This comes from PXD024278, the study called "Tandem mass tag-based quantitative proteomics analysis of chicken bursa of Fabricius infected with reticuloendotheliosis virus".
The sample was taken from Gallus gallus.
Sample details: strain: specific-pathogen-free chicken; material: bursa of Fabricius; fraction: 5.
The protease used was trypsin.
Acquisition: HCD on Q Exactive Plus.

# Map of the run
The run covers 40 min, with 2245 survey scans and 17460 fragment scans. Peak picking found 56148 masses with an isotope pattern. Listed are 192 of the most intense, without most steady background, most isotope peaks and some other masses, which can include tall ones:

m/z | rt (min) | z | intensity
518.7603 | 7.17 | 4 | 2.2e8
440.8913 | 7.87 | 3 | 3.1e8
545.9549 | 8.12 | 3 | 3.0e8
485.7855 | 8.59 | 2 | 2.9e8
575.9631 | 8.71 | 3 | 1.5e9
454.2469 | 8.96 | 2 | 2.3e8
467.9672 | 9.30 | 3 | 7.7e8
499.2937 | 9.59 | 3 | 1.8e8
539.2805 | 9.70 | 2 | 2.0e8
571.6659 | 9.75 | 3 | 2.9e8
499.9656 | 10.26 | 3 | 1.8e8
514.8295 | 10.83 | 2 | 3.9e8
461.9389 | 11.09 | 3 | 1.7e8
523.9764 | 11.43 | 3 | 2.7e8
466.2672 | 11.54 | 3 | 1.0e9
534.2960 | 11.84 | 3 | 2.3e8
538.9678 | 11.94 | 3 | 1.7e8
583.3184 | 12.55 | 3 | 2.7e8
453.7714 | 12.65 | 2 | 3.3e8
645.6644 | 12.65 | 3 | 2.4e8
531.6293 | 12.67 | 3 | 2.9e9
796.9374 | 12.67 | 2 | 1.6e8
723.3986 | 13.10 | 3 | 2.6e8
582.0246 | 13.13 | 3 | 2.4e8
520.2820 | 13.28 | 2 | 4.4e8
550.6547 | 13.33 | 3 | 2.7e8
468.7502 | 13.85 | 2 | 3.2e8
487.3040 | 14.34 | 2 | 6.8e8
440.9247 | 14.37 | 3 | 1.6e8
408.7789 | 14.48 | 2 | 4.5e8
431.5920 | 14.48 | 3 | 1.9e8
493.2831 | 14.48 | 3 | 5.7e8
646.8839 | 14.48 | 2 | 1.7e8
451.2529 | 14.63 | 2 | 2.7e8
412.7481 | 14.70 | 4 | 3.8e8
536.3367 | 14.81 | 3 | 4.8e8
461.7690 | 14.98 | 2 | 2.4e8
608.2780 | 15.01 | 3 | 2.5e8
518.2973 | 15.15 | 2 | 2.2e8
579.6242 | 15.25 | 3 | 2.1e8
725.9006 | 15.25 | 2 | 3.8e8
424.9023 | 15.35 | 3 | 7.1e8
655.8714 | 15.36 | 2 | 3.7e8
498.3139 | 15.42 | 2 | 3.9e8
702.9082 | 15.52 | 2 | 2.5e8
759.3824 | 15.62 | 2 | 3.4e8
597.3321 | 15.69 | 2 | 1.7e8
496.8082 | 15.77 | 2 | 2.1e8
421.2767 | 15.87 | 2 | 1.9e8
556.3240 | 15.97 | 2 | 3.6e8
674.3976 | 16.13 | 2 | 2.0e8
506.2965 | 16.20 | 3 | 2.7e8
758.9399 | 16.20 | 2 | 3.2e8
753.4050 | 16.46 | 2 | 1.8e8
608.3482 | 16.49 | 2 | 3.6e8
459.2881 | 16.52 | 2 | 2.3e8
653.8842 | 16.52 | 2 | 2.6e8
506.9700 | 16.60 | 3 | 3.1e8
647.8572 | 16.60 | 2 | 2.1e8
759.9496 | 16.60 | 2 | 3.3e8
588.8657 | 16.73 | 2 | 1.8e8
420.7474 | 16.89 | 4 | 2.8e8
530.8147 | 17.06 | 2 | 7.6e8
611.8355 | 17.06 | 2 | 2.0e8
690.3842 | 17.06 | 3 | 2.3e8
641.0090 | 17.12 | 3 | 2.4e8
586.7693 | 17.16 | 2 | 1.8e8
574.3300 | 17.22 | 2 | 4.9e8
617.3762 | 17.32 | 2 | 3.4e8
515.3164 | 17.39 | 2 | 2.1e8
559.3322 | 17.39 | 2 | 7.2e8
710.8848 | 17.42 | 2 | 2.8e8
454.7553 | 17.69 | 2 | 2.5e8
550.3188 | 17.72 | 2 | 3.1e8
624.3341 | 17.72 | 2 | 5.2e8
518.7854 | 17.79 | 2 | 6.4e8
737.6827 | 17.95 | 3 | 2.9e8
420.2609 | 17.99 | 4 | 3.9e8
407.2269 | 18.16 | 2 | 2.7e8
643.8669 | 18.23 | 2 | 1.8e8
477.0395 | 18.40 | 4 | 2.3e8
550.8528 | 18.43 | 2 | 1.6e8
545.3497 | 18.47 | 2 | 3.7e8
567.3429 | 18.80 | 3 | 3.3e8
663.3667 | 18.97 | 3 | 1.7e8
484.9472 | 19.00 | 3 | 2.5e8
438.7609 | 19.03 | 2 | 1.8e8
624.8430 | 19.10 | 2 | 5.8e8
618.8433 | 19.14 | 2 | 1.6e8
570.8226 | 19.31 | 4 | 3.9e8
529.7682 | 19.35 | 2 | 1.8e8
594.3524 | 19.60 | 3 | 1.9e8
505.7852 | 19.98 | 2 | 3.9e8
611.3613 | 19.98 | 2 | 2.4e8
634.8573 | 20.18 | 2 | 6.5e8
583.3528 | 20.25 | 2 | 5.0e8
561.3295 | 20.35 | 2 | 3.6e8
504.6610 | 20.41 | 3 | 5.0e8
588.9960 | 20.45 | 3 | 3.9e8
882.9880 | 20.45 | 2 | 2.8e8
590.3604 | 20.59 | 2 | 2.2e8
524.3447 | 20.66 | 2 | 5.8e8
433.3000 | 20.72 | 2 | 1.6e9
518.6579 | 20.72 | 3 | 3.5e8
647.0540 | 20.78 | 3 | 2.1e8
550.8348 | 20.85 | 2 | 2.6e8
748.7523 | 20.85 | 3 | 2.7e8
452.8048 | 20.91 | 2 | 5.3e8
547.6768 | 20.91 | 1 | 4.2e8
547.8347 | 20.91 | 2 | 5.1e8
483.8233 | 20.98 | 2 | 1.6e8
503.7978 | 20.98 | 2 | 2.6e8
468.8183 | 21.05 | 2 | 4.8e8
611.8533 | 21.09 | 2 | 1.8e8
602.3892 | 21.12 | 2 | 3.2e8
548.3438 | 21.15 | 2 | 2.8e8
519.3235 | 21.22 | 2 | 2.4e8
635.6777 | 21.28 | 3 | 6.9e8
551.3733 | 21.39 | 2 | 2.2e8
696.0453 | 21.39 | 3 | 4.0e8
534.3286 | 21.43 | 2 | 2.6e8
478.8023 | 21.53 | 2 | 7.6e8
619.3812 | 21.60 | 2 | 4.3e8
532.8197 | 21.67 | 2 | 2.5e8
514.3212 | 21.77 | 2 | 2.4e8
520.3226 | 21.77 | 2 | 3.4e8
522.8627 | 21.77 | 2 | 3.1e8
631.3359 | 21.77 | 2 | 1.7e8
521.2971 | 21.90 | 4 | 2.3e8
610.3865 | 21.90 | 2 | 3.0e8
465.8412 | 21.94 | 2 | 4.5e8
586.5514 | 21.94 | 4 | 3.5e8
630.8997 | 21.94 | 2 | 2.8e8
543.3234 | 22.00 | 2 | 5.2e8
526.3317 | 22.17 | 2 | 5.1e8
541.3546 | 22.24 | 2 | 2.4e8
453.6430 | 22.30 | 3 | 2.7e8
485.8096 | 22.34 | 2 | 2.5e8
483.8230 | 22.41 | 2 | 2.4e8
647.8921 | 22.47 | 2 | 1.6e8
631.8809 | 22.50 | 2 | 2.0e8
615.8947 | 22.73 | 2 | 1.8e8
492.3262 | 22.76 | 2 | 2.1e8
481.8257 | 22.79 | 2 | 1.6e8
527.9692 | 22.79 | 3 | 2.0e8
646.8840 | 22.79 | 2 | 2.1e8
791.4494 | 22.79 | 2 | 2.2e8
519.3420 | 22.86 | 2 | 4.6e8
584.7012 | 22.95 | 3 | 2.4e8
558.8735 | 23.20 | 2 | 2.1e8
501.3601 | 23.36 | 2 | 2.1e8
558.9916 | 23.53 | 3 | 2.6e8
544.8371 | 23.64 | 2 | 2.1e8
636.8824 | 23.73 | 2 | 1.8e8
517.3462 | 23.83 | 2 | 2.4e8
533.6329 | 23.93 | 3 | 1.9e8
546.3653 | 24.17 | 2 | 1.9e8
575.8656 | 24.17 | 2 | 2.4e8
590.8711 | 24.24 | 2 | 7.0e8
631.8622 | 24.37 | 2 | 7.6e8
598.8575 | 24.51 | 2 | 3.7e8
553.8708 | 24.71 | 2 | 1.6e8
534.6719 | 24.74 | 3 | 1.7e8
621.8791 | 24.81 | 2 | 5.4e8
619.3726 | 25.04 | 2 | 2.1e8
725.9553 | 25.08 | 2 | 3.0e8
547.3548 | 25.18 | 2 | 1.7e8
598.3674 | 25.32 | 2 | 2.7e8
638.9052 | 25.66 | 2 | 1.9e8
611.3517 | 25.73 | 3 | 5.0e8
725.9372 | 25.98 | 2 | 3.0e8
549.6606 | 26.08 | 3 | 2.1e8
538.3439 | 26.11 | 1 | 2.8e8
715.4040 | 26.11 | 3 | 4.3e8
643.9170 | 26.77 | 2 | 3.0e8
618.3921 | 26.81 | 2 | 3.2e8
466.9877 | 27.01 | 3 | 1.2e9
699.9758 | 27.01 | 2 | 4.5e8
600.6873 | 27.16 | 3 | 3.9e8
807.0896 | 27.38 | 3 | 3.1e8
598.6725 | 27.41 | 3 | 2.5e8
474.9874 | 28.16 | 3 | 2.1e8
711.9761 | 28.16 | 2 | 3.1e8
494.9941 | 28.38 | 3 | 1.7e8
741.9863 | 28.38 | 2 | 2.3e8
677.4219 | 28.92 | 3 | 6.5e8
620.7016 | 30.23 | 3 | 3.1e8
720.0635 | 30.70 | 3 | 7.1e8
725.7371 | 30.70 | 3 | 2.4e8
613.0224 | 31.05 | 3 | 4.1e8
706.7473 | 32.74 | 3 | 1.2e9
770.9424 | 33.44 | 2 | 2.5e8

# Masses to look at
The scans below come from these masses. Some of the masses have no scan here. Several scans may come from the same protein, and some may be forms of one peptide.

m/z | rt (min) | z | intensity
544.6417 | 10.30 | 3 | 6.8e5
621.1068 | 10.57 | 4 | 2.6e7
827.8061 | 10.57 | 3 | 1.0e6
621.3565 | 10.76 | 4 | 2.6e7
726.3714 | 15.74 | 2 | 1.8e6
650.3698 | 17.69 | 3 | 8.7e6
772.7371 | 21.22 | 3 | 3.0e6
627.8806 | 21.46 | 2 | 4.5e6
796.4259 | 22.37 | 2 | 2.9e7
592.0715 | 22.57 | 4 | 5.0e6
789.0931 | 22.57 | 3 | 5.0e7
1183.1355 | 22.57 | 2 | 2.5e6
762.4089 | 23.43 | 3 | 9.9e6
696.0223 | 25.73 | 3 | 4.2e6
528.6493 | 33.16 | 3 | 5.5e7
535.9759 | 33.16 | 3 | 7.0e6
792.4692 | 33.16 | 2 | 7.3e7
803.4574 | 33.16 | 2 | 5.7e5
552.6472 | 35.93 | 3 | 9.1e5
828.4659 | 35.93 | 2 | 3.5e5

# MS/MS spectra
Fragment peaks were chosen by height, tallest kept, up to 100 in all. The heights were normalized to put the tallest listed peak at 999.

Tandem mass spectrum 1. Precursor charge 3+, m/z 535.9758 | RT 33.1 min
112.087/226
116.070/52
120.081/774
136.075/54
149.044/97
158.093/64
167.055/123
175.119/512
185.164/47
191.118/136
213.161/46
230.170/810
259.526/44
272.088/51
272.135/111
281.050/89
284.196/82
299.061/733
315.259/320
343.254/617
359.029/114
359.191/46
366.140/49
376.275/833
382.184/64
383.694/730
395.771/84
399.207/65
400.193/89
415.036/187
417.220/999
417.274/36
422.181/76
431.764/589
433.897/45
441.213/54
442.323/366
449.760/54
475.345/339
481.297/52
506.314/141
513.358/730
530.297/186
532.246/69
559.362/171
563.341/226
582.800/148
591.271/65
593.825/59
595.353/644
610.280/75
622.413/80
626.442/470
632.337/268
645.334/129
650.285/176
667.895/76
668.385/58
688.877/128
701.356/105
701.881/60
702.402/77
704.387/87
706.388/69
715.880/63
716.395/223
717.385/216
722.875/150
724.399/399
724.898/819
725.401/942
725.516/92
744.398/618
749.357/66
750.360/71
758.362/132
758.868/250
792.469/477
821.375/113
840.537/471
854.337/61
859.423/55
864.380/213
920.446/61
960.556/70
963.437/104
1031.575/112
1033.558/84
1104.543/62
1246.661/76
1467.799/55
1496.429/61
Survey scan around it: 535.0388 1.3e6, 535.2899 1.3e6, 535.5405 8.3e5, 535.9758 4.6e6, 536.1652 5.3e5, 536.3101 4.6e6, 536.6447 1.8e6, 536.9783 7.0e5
Putative IDs:
  [TMT6plex]-LVAIVDVIDQNR + a sodium ion in place of a proton (+21.982 Da) (site open) - 90%
From: Large ribosomal subunit protein eL14 (RPL14, A0A8V0Z4Q7)
Explained peaks:
112.09: R-NH3 immonium
158.09: y1-NH3
175.12: y1
230.17: intact tag
272.14: y2-NH3
284.20: int VAI
315.26: a1
343.25: b1
399.21: y3-H2O
400.19: y3-NH3
417.22: y3
442.32: b2
513.36: b3
530.30: prec-NH3 3+
532.25: y4
582.80: y10 2+
626.44: b4
632.34: y11 2+
645.33: y5
725.52: b5
744.40: y6
864.38: y7-NH3

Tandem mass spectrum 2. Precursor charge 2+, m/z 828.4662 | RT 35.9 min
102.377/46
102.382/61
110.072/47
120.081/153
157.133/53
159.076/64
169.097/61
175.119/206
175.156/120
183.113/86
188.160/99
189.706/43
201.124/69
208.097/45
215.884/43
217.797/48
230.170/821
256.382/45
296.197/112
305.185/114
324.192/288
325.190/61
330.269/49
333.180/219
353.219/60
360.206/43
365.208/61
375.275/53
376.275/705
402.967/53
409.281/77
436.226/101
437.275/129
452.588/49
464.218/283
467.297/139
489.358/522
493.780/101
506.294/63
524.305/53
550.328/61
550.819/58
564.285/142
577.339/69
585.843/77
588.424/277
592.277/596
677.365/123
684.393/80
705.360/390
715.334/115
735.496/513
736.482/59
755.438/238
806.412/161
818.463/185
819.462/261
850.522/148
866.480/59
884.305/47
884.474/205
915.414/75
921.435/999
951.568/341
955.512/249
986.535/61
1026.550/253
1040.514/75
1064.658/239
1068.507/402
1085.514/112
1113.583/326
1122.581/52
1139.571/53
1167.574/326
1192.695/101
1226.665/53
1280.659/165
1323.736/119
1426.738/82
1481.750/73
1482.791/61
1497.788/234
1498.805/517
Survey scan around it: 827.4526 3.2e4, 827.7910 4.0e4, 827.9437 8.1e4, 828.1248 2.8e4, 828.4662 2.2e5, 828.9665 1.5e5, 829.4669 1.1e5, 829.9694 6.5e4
Putative IDs:
  [TMT6plex]-CMQLTDFVLK[TMT6plex] - 99%
From: Large ribosomal subunit protein eL14 (RPL14, A0A8V0Z4Q7)
Explained peaks:
120.08: F immonium
230.17: intact tag
305.19: a1
333.18: b1
376.28: y1
436.23: a2
464.22: b2
489.36: y2
564.29: a3
588.42: y3
592.28: b3
677.37: a4
705.36: b4
735.50: y4
806.41: b5
819.46: prec-H2O 2+
850.52: y5
921.44: b6
951.57: y6
1040.51: a7
1064.66: y7
1068.51: b7
1139.57: a8
1167.57: b8
1192.70: y8
1280.66: b9
1323.74: y9

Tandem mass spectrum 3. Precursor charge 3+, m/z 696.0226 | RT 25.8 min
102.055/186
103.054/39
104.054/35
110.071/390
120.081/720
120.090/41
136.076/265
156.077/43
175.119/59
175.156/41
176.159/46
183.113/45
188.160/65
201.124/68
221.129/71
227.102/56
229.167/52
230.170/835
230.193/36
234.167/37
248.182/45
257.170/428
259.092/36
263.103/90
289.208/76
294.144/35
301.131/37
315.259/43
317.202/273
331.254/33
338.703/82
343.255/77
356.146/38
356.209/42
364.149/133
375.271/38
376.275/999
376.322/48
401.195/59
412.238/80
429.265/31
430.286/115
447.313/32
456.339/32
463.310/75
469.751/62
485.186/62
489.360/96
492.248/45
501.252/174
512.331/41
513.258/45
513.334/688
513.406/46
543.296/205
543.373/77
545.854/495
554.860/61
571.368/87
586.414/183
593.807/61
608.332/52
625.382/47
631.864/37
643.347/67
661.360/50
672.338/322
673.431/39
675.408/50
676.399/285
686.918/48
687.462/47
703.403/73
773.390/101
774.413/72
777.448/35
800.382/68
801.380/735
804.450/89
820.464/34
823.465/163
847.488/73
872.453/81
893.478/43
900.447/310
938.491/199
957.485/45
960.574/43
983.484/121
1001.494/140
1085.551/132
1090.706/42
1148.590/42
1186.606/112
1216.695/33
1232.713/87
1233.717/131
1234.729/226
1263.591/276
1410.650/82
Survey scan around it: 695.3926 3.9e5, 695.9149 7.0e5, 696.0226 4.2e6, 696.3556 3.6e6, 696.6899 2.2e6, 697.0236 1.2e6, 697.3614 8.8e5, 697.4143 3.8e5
Putative IDs:
  [TMT6plex]-SPEEEVTFDFYHK[TMT6plex] - 99%
From: E3 ubiquitin-protein ligase (UBR1, A0A8V0ZM17)
Explained peaks:
102.06: E immonium
110.07: H immonium
120.08: F immonium
136.08: Y immonium
183.11: int VT-H2O
201.12: int VT
227.10: int PE
230.17: intact tag
257.17: y2 2+
259.09: int EE
263.10: int FD
289.21: a1
301.13: int YH
317.20: b1
338.70: y3 2+
356.15: int PEE
364.15: int TFD
376.28: y1
412.24: y4 2+
469.75: y5 2+
485.19: int PEEE
513.33: y2
543.30: b3
593.81: y7 2+
643.35: y8 2+
672.34: b4
676.40: y3
773.39: a5
801.38: b5
823.47: y4
872.45: a6
900.45: b6
938.49: y5
983.48: b7-H2O
1001.49: b7
1085.55: y6
1186.61: y7
1263.59: b9
1410.65: b10

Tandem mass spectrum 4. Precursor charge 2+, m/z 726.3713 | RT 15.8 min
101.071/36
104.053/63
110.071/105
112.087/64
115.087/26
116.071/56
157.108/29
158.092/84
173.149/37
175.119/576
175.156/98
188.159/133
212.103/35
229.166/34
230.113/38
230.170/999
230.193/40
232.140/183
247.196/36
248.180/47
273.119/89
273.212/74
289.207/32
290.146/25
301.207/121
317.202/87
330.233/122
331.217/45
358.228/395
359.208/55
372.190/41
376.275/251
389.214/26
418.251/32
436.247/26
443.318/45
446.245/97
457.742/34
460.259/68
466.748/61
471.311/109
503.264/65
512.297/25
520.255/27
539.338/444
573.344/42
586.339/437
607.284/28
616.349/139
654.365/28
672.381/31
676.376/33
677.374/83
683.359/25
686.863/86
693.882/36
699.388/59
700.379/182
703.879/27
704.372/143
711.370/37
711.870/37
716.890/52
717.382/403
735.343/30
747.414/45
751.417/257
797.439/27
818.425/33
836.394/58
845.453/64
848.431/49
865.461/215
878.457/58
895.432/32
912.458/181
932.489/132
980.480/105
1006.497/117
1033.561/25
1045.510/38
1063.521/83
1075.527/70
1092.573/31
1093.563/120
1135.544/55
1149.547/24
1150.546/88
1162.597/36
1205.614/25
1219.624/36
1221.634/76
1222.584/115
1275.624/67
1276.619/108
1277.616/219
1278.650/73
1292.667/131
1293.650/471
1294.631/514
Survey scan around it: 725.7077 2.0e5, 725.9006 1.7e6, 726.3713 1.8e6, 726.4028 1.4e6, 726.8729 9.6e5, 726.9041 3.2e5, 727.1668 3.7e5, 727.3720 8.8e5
Putative IDs:
  [TMT6plex]-SEGLTQSMVDR - 99%
From: KAT8 regulatory NSL complex subunit 3 (KANSL3, H9L0K6)
Explained peaks:
101.07: Q immonium
104.05: M immonium
112.09: R-NH3 immonium
157.11: y1-H2O
158.09: y1-NH3
175.12: y1
230.17: intact tag
273.12: y2-NH3
289.21: a1
290.15: y2
317.20: b1
372.19: y3-NH3
389.21: y3
418.25: a2
446.25: b2
503.26: b3
520.26: y4
607.28: y5
616.35: b4
699.39: b5-H2O
735.34: y6
836.39: y7
845.45: b6
932.49: b7
1006.50: y9
1045.51: b8-H2O
1063.52: b8
1135.54: y10
1162.60: b9
1277.62: b10
Looks chimeric with: [TMT6plex]-QIDNPDYK[TMT6plex], 2+, precursor 725.90. Ions: y1 376.28, b2 471.31, y2 539.34, b3 586.34, y3 654.37, b4 700.38, y4 751.42, b5 797.44, y5 865.46, b6 912.46, b7 1075.53

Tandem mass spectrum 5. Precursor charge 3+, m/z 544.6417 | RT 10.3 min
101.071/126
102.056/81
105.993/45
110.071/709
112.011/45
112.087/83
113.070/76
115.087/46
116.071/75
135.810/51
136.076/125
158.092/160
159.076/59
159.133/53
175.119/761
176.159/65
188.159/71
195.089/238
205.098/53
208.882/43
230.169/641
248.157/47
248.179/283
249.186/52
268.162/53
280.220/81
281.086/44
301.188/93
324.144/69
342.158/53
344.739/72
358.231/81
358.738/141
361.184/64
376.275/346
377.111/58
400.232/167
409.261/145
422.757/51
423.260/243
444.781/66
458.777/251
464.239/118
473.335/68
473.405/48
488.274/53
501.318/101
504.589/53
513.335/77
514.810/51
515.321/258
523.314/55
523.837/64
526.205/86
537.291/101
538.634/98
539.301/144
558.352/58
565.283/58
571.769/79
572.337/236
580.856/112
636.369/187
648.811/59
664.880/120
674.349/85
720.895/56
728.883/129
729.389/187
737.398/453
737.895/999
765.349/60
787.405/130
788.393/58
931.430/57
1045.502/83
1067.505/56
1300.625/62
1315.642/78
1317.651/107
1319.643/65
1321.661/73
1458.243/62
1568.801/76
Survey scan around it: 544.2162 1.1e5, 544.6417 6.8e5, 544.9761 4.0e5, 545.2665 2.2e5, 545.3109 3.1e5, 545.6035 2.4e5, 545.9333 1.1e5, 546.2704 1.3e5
Putative IDs:
  [TMT6plex]-K[TMT6plex]EEALNQGER - 99%
From: Hsp90 co-chaperone Cdc37-like 1 (CDC37L1, F1NH83)
Explained peaks:
101.07: Q immonium
102.06: E immonium
112.09: R-NH3 immonium
158.09: y1-NH3
175.12: y1
230.17: intact tag
358.74: b2 2+
361.18: y3
423.26: b3 2+
458.78: b4 2+
515.32: b5 2+
538.63: prec-H2O 3+
572.34: b6 2+
636.37: b7 2+
664.88: b8 2+
720.90: b9-NH3 2+
787.41: y7
1045.50: y9

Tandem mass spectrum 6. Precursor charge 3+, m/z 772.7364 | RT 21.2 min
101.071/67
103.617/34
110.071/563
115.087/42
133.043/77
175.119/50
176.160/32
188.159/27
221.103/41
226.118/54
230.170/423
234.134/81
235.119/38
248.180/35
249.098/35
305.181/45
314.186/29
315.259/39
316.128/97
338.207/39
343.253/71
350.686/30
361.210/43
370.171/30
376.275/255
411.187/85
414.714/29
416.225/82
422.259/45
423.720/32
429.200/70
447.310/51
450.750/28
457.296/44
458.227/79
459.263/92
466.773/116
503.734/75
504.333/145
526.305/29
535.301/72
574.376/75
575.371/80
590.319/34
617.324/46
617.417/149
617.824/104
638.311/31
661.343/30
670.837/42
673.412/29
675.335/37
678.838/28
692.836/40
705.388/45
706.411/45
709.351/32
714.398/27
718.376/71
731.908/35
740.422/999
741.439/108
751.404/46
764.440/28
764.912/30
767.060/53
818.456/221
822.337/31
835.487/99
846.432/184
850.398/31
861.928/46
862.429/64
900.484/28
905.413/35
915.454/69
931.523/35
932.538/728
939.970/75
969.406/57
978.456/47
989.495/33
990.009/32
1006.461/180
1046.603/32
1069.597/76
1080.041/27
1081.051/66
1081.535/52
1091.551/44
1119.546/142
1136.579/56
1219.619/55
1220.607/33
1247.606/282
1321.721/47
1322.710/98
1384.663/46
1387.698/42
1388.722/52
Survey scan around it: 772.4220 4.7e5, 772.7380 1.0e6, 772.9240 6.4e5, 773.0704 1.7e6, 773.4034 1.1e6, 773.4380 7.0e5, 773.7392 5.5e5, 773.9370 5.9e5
Putative IDs:
  [TMT6plex]-LNC[Carbamidomethyl]TQC[Carbamidomethyl]LQHPW[Dioxidation]LQK[TMT6plex] - 90%
From: Myosin light chain kinase, smooth muscle (Mylk, P11799)
Explained peaks:
101.07: Q immonium
110.07: H immonium
133.04: C(cam) immonium
230.17: intact tag
235.12: int HP
315.26: a1
316.13: int PW[Dioxidation]
343.25: b1
376.28: y1
457.30: b2
466.77: y5 2+
504.33: y2
535.30: y6 2+
617.32: b3
617.42: y3
692.84: b9 2+
718.38: b4
767.06: prec-NH3 3+
818.46: y4-NH3
835.49: y4
846.43: b5
850.40: b11 2+
932.54: y5
1006.46: b6
1069.60: y6
1091.55: a7
1119.55: b7
1247.61: b8
1384.66: b9

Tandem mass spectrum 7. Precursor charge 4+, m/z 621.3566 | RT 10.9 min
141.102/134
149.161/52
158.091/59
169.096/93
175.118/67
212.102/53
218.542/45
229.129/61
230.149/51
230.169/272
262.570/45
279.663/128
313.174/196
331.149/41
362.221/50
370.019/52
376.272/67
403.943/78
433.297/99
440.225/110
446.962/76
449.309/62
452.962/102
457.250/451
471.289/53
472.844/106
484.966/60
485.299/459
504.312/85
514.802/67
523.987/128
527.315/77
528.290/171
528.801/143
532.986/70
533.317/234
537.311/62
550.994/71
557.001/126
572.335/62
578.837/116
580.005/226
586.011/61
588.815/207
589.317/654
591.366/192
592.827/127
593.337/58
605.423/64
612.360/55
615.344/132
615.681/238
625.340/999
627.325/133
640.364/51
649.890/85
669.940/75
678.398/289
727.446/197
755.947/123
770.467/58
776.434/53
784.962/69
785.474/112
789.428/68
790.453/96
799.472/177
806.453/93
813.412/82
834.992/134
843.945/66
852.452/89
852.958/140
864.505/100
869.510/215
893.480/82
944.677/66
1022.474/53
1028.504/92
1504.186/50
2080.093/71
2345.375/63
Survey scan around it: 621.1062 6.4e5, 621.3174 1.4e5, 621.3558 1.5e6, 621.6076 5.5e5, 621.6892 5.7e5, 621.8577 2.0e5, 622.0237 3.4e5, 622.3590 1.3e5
Putative IDs:
  [TMT6plex]-K[TMT6plex]K[TMT6plex]PPAEN[Deamidated]GSASTPAPNAR as its M+1 isotope - 90%
From: Myosin light chain kinase, smooth muscle (Mylk, P11799)
Explained peaks:
141.10: int PA-CO
158.09: y1-NH3
169.10: int PA
175.12: y1
212.10: int PN
229.13: y4 2+
230.17: intact tag
313.17: y6 2+
403.94: b5 3+
440.23: y4-NH3
446.96: b6 3+
457.25: y4
472.84: b2 2+
485.30: b7 3+
504.31: b8 3+
528.29: y5
533.32: b9 3+
557.00: b10 3+
586.01: b11 3+
605.42: b5 2+
625.34: y6
669.94: b6 2+
727.45: b7 2+
799.47: b9 2+
813.41: y8
834.99: b10 2+
869.51: b11-H2O 2+
944.68: b2
1028.50: y11

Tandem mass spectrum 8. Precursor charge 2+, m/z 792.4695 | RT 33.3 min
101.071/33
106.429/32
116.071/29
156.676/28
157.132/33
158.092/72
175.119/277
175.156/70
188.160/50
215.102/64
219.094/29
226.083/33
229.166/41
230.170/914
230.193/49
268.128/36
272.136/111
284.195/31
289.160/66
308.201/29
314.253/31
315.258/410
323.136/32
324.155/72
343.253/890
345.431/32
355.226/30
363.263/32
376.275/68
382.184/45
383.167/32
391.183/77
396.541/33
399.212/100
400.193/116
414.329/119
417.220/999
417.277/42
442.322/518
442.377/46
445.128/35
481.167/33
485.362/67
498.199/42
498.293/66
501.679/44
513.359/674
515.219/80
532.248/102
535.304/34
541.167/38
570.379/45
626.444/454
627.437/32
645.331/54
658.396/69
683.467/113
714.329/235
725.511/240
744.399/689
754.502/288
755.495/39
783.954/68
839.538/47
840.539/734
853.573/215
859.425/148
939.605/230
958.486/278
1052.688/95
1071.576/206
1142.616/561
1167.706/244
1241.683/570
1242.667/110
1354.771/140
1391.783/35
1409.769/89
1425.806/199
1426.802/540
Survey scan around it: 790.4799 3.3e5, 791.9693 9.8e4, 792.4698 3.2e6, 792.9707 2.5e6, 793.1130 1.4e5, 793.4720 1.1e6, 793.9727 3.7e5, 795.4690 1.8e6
Compared with scan 1, this peptide measures about 21.98 Da lighter. Shared peaks include scan 1's b3, b4, b5, y1, y3, y4, y5 and y6.
Putative IDs:
  [TMT6plex]-LVAIVDVIDQNR - 99%
From: Large ribosomal subunit protein eL14 (RPL14, A0A8V0Z4Q7)
Explained peaks:
101.07: Q immonium
158.09: y1-NH3
175.12: y1
215.10: int VD
230.17: intact tag
272.14: y2-NH3
284.20: int VAI
289.16: y2
315.26: a1
343.25: b1
399.21: y3-H2O
400.19: y3-NH3
414.33: a2
417.22: y3
442.32: b2
485.36: a3
513.36: b3
515.22: y4-NH3
532.25: y4
626.44: b4
645.33: y5
725.51: b5
744.40: y6
783.95: prec-NH3 2+
840.54: b6
859.43: y7
939.61: b7
958.49: y8
1052.69: b8
1071.58: y9
1142.62: y10
1241.68: y11

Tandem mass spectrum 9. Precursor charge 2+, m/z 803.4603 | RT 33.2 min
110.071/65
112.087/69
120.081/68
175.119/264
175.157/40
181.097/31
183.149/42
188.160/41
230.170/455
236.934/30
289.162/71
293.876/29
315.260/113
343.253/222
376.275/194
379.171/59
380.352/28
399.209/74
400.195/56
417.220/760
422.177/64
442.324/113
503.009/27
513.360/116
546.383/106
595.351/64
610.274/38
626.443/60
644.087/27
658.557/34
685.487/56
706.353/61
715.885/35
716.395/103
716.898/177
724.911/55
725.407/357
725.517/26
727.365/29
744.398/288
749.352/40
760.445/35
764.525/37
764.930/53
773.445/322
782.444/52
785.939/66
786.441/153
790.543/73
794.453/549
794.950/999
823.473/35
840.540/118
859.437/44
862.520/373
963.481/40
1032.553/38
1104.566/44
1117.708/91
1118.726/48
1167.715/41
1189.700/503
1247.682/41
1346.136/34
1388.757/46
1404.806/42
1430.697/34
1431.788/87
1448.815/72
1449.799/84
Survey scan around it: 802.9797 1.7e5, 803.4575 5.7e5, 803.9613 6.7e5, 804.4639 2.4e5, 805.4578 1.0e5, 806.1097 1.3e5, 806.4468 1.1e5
Same neutral mass as scan 1, in a different charge state and at about the same time. The peaks in common include scan 1's b1, b2, b3, b4, b5, y1, y3 and y6.
Putative IDs:
  [TMT6plex]-LVAIVDVIDQNR with a sodium ion in place of a proton (+21.982 Da) (unlocalised) - 90%
From: Large ribosomal subunit protein eL14 (RPL14, A0A8V0Z4Q7)
Explained peaks:
112.09: R-NH3 immonium
175.12: y1
230.17: intact tag
289.16: y2
315.26: a1
343.25: b1
399.21: y3-H2O
400.20: y3-NH3
417.22: y3
442.32: b2
513.36: b3
626.44: b4
725.52: b5
744.40: y6
794.45: prec-H2O 2+
794.95: prec-NH3 2+
862.52: b6
1189.70: b9
1431.79: b11

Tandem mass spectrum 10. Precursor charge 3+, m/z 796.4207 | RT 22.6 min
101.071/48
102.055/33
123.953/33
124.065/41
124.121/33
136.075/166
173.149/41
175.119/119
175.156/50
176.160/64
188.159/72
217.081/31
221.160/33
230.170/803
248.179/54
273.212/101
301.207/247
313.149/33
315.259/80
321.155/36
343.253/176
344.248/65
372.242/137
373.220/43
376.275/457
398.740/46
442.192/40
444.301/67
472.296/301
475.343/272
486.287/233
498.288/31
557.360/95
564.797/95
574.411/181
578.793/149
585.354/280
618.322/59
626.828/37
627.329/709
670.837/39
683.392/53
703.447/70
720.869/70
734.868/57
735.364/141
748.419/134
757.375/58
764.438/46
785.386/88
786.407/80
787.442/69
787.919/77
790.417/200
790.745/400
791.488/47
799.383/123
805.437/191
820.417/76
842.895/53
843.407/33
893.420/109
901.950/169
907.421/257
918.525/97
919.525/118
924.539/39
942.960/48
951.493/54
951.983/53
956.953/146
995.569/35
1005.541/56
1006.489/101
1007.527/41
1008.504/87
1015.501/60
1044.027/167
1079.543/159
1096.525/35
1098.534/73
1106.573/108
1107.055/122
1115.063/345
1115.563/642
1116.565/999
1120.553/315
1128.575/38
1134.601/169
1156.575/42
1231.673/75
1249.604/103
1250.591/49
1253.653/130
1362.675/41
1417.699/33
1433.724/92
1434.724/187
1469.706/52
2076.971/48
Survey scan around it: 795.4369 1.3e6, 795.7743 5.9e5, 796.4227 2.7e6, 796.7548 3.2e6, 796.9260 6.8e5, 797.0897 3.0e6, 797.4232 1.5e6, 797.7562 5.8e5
Putative IDs:
  [TMT6plex]-AANVYGISEPSQESEVVK[TMT6plex] with a sodium ion in place of a proton (+21.982 Da) (unlocalised) - 90%
From: Myosin light chain kinase, smooth muscle (Mylk, P11799)
Explained peaks:
101.07: Q immonium
102.06: E immonium
136.08: Y immonium
230.17: intact tag
273.21: a1
301.21: b1
313.15: int PSQ
344.25: a2
372.24: b2
376.28: y1
442.19: int PSQE
475.34: y2
486.29: b3
557.36: a4
574.41: y3
585.35: b4
703.45: y4
735.36: y11 2+
748.42: b5
790.42: prec-H2O 3+
790.75: prec-NH3 3+
805.44: b6
820.42: y13 2+
901.95: y14 2+
918.53: b7
919.53: y6
942.96: y15-NH3 2+
951.49: y15 2+
1005.54: b8
1008.50: y16 2+
1044.03: y17 2+
1128.58: a9
1134.60: y8
1156.58: b9
1231.67: y9
1469.71: y11

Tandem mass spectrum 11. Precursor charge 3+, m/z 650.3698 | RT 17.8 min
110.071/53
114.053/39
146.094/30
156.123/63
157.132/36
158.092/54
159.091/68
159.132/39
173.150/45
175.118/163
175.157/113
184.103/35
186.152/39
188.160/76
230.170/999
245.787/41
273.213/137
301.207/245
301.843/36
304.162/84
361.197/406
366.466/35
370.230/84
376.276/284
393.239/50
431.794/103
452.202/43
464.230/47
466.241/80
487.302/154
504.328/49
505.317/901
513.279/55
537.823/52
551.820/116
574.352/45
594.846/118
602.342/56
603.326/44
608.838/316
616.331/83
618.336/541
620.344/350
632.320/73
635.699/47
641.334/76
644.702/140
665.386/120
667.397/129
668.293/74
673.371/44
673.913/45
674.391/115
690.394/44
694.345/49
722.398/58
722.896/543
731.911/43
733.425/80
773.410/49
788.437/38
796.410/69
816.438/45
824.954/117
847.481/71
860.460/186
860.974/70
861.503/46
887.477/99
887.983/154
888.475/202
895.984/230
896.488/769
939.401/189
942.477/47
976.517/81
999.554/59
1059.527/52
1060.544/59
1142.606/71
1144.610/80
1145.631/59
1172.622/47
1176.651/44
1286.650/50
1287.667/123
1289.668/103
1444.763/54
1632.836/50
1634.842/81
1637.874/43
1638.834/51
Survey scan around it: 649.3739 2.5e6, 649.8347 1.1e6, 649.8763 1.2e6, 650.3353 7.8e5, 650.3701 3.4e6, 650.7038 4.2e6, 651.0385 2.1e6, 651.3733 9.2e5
Putative IDs:
  [TMT6plex]-AWEK[TMT6plex]ENIN[Deamidated]EK[TMT6plex] - 99%
From: Large ribosomal subunit protein eL14 (RPL14, A0A8V0Z4Q7)
Explained peaks:
159.09: W immonium
230.17: intact tag
273.21: a1
301.21: b1
376.28: y1
487.30: b4 2+
505.32: y2
551.82: b5 2+
602.34: y3-H2O
603.33: y3-NH3
608.84: b6 2+
616.33: b3
620.34: y3
644.70: prec-NH3 3+
665.39: b7 2+
667.40: y7 2+
722.90: b8 2+
731.91: y8 2+
733.43: y4
816.44: y9-NH3 2+
824.95: y9 2+
847.48: y5
976.52: y6
1444.76: b8

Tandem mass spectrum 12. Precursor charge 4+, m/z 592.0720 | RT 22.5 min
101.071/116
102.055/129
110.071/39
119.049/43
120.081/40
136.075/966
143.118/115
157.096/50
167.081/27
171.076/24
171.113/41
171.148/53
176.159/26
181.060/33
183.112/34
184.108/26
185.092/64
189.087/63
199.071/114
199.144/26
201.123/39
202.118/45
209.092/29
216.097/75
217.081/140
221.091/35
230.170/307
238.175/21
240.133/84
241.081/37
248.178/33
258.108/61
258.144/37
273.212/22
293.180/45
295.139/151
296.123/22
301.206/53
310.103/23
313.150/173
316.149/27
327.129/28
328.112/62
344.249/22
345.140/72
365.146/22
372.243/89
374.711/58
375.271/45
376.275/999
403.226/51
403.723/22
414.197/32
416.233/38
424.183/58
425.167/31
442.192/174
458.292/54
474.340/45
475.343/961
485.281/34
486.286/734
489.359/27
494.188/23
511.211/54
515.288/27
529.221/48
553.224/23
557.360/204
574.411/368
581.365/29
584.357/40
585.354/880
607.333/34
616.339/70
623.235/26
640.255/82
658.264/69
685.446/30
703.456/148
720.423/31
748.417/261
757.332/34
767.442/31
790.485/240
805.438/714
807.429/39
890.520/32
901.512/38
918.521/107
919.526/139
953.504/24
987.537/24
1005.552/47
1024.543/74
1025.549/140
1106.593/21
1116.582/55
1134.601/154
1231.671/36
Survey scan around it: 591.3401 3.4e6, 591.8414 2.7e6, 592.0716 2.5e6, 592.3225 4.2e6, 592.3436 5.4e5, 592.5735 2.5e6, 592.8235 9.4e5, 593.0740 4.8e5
Against scan 10, this peptide measures about 21.98 Da lighter. Shared peaks include scan 10's b6, b7, b8, y1, y2, y3, y4 and y6. Shifted by that mass: scan 10's b9 to 1134.60.
Putative IDs:
  [TMT6plex]-AANVYGISEPSQESEVVK[TMT6plex] - 99%
From: Myosin light chain kinase, smooth muscle (Mylk, P11799)
Explained peaks:
101.07: Q immonium
102.06: E immonium
136.08: Y immonium
143.12: int GI-CO
157.10: int PS-CO
167.08: int PS-H2O
171.11: int GI
171.15: int VV-CO
183.11: int IS-H2O
185.09: int PS
189.09: int SE-CO
199.07: int SE-H2O
199.14: int VV
201.12: int IS
216.10: int SQ
217.08: int SE
221.09: int YG
230.17: intact tag
238.18: y2 2+
240.13: int GIS-H2O
258.11: int QE
258.14: int GIS
273.21: a1
295.14: int PSQ-H2O
301.21: b1
313.15: int PSQ
316.15: int SEV
327.13: int SQE-H2O
344.25: a2
345.14: int SQE
372.24: b2
376.28: y1
442.19: int EPSQ
458.29: a3
475.34: y2
486.29: b3
515.29: y7-H2O 2+
529.22: int PSQES
557.36: a4
574.41: y3
585.35: b4
607.33: y9-H2O 2+
616.34: y9 2+
658.26: int PSQESE
685.45: y4-H2O
703.46: y4
720.42: a5
748.42: b5
790.49: y5
805.44: b6
918.52: b7
919.53: y6
987.54: b8-H2O
1005.55: b8
1116.58: b9-H2O
1134.60: b9

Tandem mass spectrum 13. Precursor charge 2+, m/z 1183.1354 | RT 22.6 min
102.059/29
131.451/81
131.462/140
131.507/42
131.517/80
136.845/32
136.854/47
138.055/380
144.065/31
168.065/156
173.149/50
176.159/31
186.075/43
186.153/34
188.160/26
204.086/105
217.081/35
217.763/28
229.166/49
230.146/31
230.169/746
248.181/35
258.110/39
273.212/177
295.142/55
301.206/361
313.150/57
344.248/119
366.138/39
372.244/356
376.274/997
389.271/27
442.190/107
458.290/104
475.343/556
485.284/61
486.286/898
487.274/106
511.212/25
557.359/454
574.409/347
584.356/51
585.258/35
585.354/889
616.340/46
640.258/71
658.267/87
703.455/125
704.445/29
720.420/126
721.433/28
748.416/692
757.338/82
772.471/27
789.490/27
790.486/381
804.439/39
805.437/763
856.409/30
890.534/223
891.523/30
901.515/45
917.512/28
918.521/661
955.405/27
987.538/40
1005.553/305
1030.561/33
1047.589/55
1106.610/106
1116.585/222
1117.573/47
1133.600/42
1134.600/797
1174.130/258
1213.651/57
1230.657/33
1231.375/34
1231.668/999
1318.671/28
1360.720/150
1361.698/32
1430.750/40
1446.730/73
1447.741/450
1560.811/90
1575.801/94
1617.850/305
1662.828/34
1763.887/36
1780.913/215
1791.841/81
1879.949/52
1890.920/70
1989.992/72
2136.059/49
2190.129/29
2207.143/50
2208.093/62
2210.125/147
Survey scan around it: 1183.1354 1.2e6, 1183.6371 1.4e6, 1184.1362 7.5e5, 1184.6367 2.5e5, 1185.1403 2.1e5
The same neutral mass as scan 12, in a different charge state and at about the same time. Recurring here: scan 12's b8, b9, y1, y2, y3, y4, y5 and y9 2+.
Putative IDs:
  [TMT6plex]-AANVYGISEPSQESEVVK[TMT6plex] - 99%
From: Myosin light chain kinase, smooth muscle (Mylk, P11799)
Explained peaks:
217.08: int SE
230.17: intact tag
273.21: a1
295.14: int PSQ-H2O
301.21: b1
313.15: int PSQ
344.25: a2
372.24: b2
376.27: y1
442.19: int EPSQ
458.29: a3
475.34: y2
486.29: b3
557.36: a4
574.41: y3
585.35: b4
616.34: y9 2+
658.27: int PSQESE
703.46: y4
720.42: a5
748.42: b5
772.47: y5-H2O
790.49: y5
805.44: b6
918.52: b7
987.54: b8-H2O
1005.55: b8
1030.56: y7-NH3
1047.59: y7
1116.59: b9-H2O
1117.57: b9-NH3
1134.60: b9
1174.13: prec-H2O 2+
1213.65: b10-H2O
1318.67: b11
1360.72: y10
1446.73: b12
1447.74: y11
1560.81: y12
1617.85: y13
1662.83: b14
1763.89: y14-NH3
1780.91: y14
1791.84: b15
1890.92: b16
1989.99: b17

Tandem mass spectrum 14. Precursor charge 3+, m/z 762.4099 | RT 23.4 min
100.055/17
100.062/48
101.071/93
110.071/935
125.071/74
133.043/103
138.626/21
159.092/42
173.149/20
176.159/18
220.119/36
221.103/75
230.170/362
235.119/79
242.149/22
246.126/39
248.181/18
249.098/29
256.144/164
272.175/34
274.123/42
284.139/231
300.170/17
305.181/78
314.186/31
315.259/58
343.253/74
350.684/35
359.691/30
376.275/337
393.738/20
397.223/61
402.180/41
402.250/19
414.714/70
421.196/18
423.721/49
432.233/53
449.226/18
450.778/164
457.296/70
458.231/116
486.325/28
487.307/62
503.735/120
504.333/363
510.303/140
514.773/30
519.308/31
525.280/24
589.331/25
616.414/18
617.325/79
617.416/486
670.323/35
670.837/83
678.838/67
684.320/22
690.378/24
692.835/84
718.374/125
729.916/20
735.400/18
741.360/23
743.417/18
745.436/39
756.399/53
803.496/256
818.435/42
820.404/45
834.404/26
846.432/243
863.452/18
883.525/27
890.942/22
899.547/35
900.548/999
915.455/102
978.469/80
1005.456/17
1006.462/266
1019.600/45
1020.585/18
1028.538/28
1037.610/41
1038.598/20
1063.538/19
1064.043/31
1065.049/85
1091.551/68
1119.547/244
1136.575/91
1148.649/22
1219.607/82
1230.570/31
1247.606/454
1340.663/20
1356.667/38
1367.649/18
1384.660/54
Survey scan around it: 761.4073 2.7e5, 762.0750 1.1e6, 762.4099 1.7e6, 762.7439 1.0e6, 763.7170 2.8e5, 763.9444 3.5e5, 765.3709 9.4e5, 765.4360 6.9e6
Putative IDs:
  [TMT6plex]-LNC[Carbamidomethyl]TQC[Carbamidomethyl]LQHPWLQK[TMT6plex] as its M+1 isotope - 99%
From: Myosin light chain kinase, smooth muscle (Mylk, P11799)
Explained peaks:
101.07: Q immonium
110.07: H immonium
133.04: C(cam) immonium
159.09: W immonium
230.17: intact tag
235.12: int HP
242.15: int LQ
246.13: int C[Carbamidomethyl]L-CO
256.14: int PW-CO
272.18: int WL-CO
274.12: int C[Carbamidomethyl]L
284.14: int PW
300.17: int WL
315.26: a1
343.25: b1
376.28: y1
393.74: y4-NH3 2+
397.22: int PWL
402.18: int QC[Carbamidomethyl]L
402.25: y4 2+
421.20: int HPW
450.78: y5 2+
457.30: b2
486.33: y2-H2O
487.31: y2-NH3
504.33: y2
519.31: y6 2+
525.28: int PWLQ
589.33: a3
617.33: b3
617.42: y3
684.32: b9-NH3 2+
690.38: a4
692.84: b9 2+
718.37: b4
741.36: b10 2+
756.40: prec-NH3 3+
803.50: y4
818.44: a5
834.40: b11 2+
846.43: b5
883.53: y5-NH3
890.94: b12 2+
900.55: y5
978.47: a6
1006.46: b6
1020.59: y6-NH3
1037.61: y6
1091.55: a7
1119.55: b7
1148.65: y7-NH3
1219.61: a8
1230.57: b8-NH3
1247.61: b8
1356.67: a9
1384.66: b9

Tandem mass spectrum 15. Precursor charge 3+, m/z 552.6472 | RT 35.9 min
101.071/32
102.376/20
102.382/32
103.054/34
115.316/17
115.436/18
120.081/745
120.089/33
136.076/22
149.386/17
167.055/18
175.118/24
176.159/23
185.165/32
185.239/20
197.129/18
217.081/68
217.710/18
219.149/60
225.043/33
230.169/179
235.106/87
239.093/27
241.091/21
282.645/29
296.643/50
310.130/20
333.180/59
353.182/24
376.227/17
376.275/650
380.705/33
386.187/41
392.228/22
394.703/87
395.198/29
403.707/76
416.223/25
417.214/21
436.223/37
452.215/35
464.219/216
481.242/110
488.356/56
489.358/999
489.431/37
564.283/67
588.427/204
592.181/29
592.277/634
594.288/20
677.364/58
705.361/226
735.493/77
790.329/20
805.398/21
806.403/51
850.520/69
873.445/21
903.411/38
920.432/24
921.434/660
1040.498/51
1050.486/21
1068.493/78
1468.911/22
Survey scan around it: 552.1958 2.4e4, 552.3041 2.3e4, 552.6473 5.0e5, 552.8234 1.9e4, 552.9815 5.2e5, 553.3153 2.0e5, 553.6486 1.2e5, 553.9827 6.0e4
Same neutral mass as scan 2, at another charge and at about the same time. Recurring here: scan 2's b5, b6, b7, y1, y2, y3, y4 and y5.
Putative IDs:
  [TMT6plex]-CMQLTDFVLK[TMT6plex] - 99%
From: Large ribosomal subunit protein eL14 (RPL14, A0A8V0Z4Q7)
Explained peaks:
101.07: Q immonium
120.08: F immonium
217.08: int TD
230.17: intact tag
333.18: b1
376.28: y1
436.22: a2
464.22: b2
489.36: y2
564.28: a3
588.43: y3
592.28: b3
677.36: a4
705.36: b4
735.49: y4
806.40: b5
850.52: y5
921.43: b6
1050.49: b7-H2O
1068.49: b7

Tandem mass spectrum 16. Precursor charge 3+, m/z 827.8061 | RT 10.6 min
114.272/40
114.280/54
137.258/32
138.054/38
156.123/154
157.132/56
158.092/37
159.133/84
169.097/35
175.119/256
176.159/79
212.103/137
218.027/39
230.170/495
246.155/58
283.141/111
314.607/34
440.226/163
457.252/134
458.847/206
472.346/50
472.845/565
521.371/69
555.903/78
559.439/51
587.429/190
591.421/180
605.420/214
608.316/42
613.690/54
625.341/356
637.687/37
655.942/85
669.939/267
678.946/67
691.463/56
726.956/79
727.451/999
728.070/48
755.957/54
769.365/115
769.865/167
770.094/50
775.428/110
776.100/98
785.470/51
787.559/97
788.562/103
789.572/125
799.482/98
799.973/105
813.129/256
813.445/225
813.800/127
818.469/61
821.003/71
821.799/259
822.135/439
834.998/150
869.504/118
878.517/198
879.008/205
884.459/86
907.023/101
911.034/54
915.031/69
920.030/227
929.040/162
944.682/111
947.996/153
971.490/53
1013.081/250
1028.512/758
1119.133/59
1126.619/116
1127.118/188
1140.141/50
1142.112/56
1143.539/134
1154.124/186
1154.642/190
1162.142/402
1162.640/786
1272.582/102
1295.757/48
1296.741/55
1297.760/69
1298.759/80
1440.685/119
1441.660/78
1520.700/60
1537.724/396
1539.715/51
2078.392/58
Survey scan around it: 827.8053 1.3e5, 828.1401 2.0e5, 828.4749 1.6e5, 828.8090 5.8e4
Putative IDs:
  [TMT6plex]-K[TMT6plex]K[TMT6plex]PPAEN[Deamidated]GSASTPAPNAR - 99%
From: Myosin light chain kinase, smooth muscle (Mylk, P11799)
Explained peaks:
158.09: y1-NH3
169.10: int PA
175.12: y1
212.10: int PN
230.17: intact tag
246.16: y2
283.14: int APN
440.23: y4-NH3
457.25: y4
472.85: b2 2+
521.37: b3 2+
559.44: a1
587.43: b1
605.42: b5 2+
608.32: y6-NH3
625.34: y6
669.94: b6 2+
727.45: b7 2+
755.96: b8 2+
769.37: y16 2+
769.87: y16 2+ iso1
799.48: b9 2+
821.80: prec-H2O 3+
822.14: prec-NH3 3+
835.00: b10 2+
869.50: b11-H2O 2+
878.52: b11 2+
884.46: y9
920.03: b12-H2O 2+
929.04: b12 2+
944.68: b2
948.00: y17 2+
971.49: y10
1013.08: b14 2+
1028.51: y11
1143.54: y12
1272.58: y13
1440.69: y15
1520.70: y16-NH3
1537.72: y16

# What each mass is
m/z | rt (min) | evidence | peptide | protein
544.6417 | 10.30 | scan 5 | [TMT6plex]-K[TMT6plex]EEALNQGER | CDC37L1
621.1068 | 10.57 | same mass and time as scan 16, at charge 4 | [TMT6plex]-K[TMT6plex]K[TMT6plex]PPAEN[Deamidated]GSASTPAPNAR | Mylk
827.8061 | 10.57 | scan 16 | [TMT6plex]-K[TMT6plex]K[TMT6plex]PPAEN[Deamidated]GSASTPAPNAR | Mylk
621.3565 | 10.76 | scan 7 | [TMT6plex]-K[TMT6plex]K[TMT6plex]PPAEN[Deamidated]GSASTPAPNAR as its M+1 isotope | Mylk
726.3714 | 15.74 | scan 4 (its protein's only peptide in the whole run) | [TMT6plex]-SEGLTQSMVDR | KANSL3 (rests on one peptide)
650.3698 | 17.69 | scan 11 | [TMT6plex]-AWEK[TMT6plex]ENIN[Deamidated]EK[TMT6plex] | RPL14
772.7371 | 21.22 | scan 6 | [TMT6plex]-LNC[Carbamidomethyl]TQC[Carbamidomethyl]LQHPW[Dioxidation]LQK[TMT6plex] | Mylk
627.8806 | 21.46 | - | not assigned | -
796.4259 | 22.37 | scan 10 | [TMT6plex]-AANVYGISEPSQESEVVK[TMT6plex] + a sodium ion in place of a proton (+21.982 Da) (site open) | Mylk
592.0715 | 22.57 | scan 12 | [TMT6plex]-AANVYGISEPSQESEVVK[TMT6plex] | Mylk
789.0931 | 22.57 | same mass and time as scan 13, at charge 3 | [TMT6plex]-AANVYGISEPSQESEVVK[TMT6plex] | Mylk
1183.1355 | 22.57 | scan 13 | [TMT6plex]-AANVYGISEPSQESEVVK[TMT6plex] | Mylk
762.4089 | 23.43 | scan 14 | [TMT6plex]-LNC[Carbamidomethyl]TQC[Carbamidomethyl]LQHPWLQK[TMT6plex] as its M+1 isotope | Mylk
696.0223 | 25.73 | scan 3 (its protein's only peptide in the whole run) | [TMT6plex]-SPEEEVTFDFYHK[TMT6plex] | UBR1 (rests on one peptide)
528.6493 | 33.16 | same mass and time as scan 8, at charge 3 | [TMT6plex]-LVAIVDVIDQNR | RPL14
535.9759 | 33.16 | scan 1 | [TMT6plex]-LVAIVDVIDQNR + a sodium ion in place of a proton (+21.982 Da) (site open) | RPL14
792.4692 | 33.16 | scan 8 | [TMT6plex]-LVAIVDVIDQNR | RPL14
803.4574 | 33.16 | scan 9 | [TMT6plex]-LVAIVDVIDQNR, carrying a sodium ion in place of a proton (+21.982 Da) at an undetermined site | RPL14
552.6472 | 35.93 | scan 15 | [TMT6plex]-CMQLTDFVLK[TMT6plex] | RPL14
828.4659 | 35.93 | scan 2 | [TMT6plex]-CMQLTDFVLK[TMT6plex] | RPL14

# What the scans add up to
- Scans 1, 2, 8, 9, 11 and 15: 3 peptides of Large ribosomal subunit protein eL14 (RPL14, A0A8V0Z4Q7). These scans cover residues 33-44, 63-72 and 85-94 of its 155 residues.
- Scans 6, 7, 10, 12, 13, 14 and 16: 3 peptides of Myosin light chain kinase, smooth muscle (Mylk, P11799). These scans cover residues 1001-1018, 1393-1410 and 1697-1710 of its 1906 residues.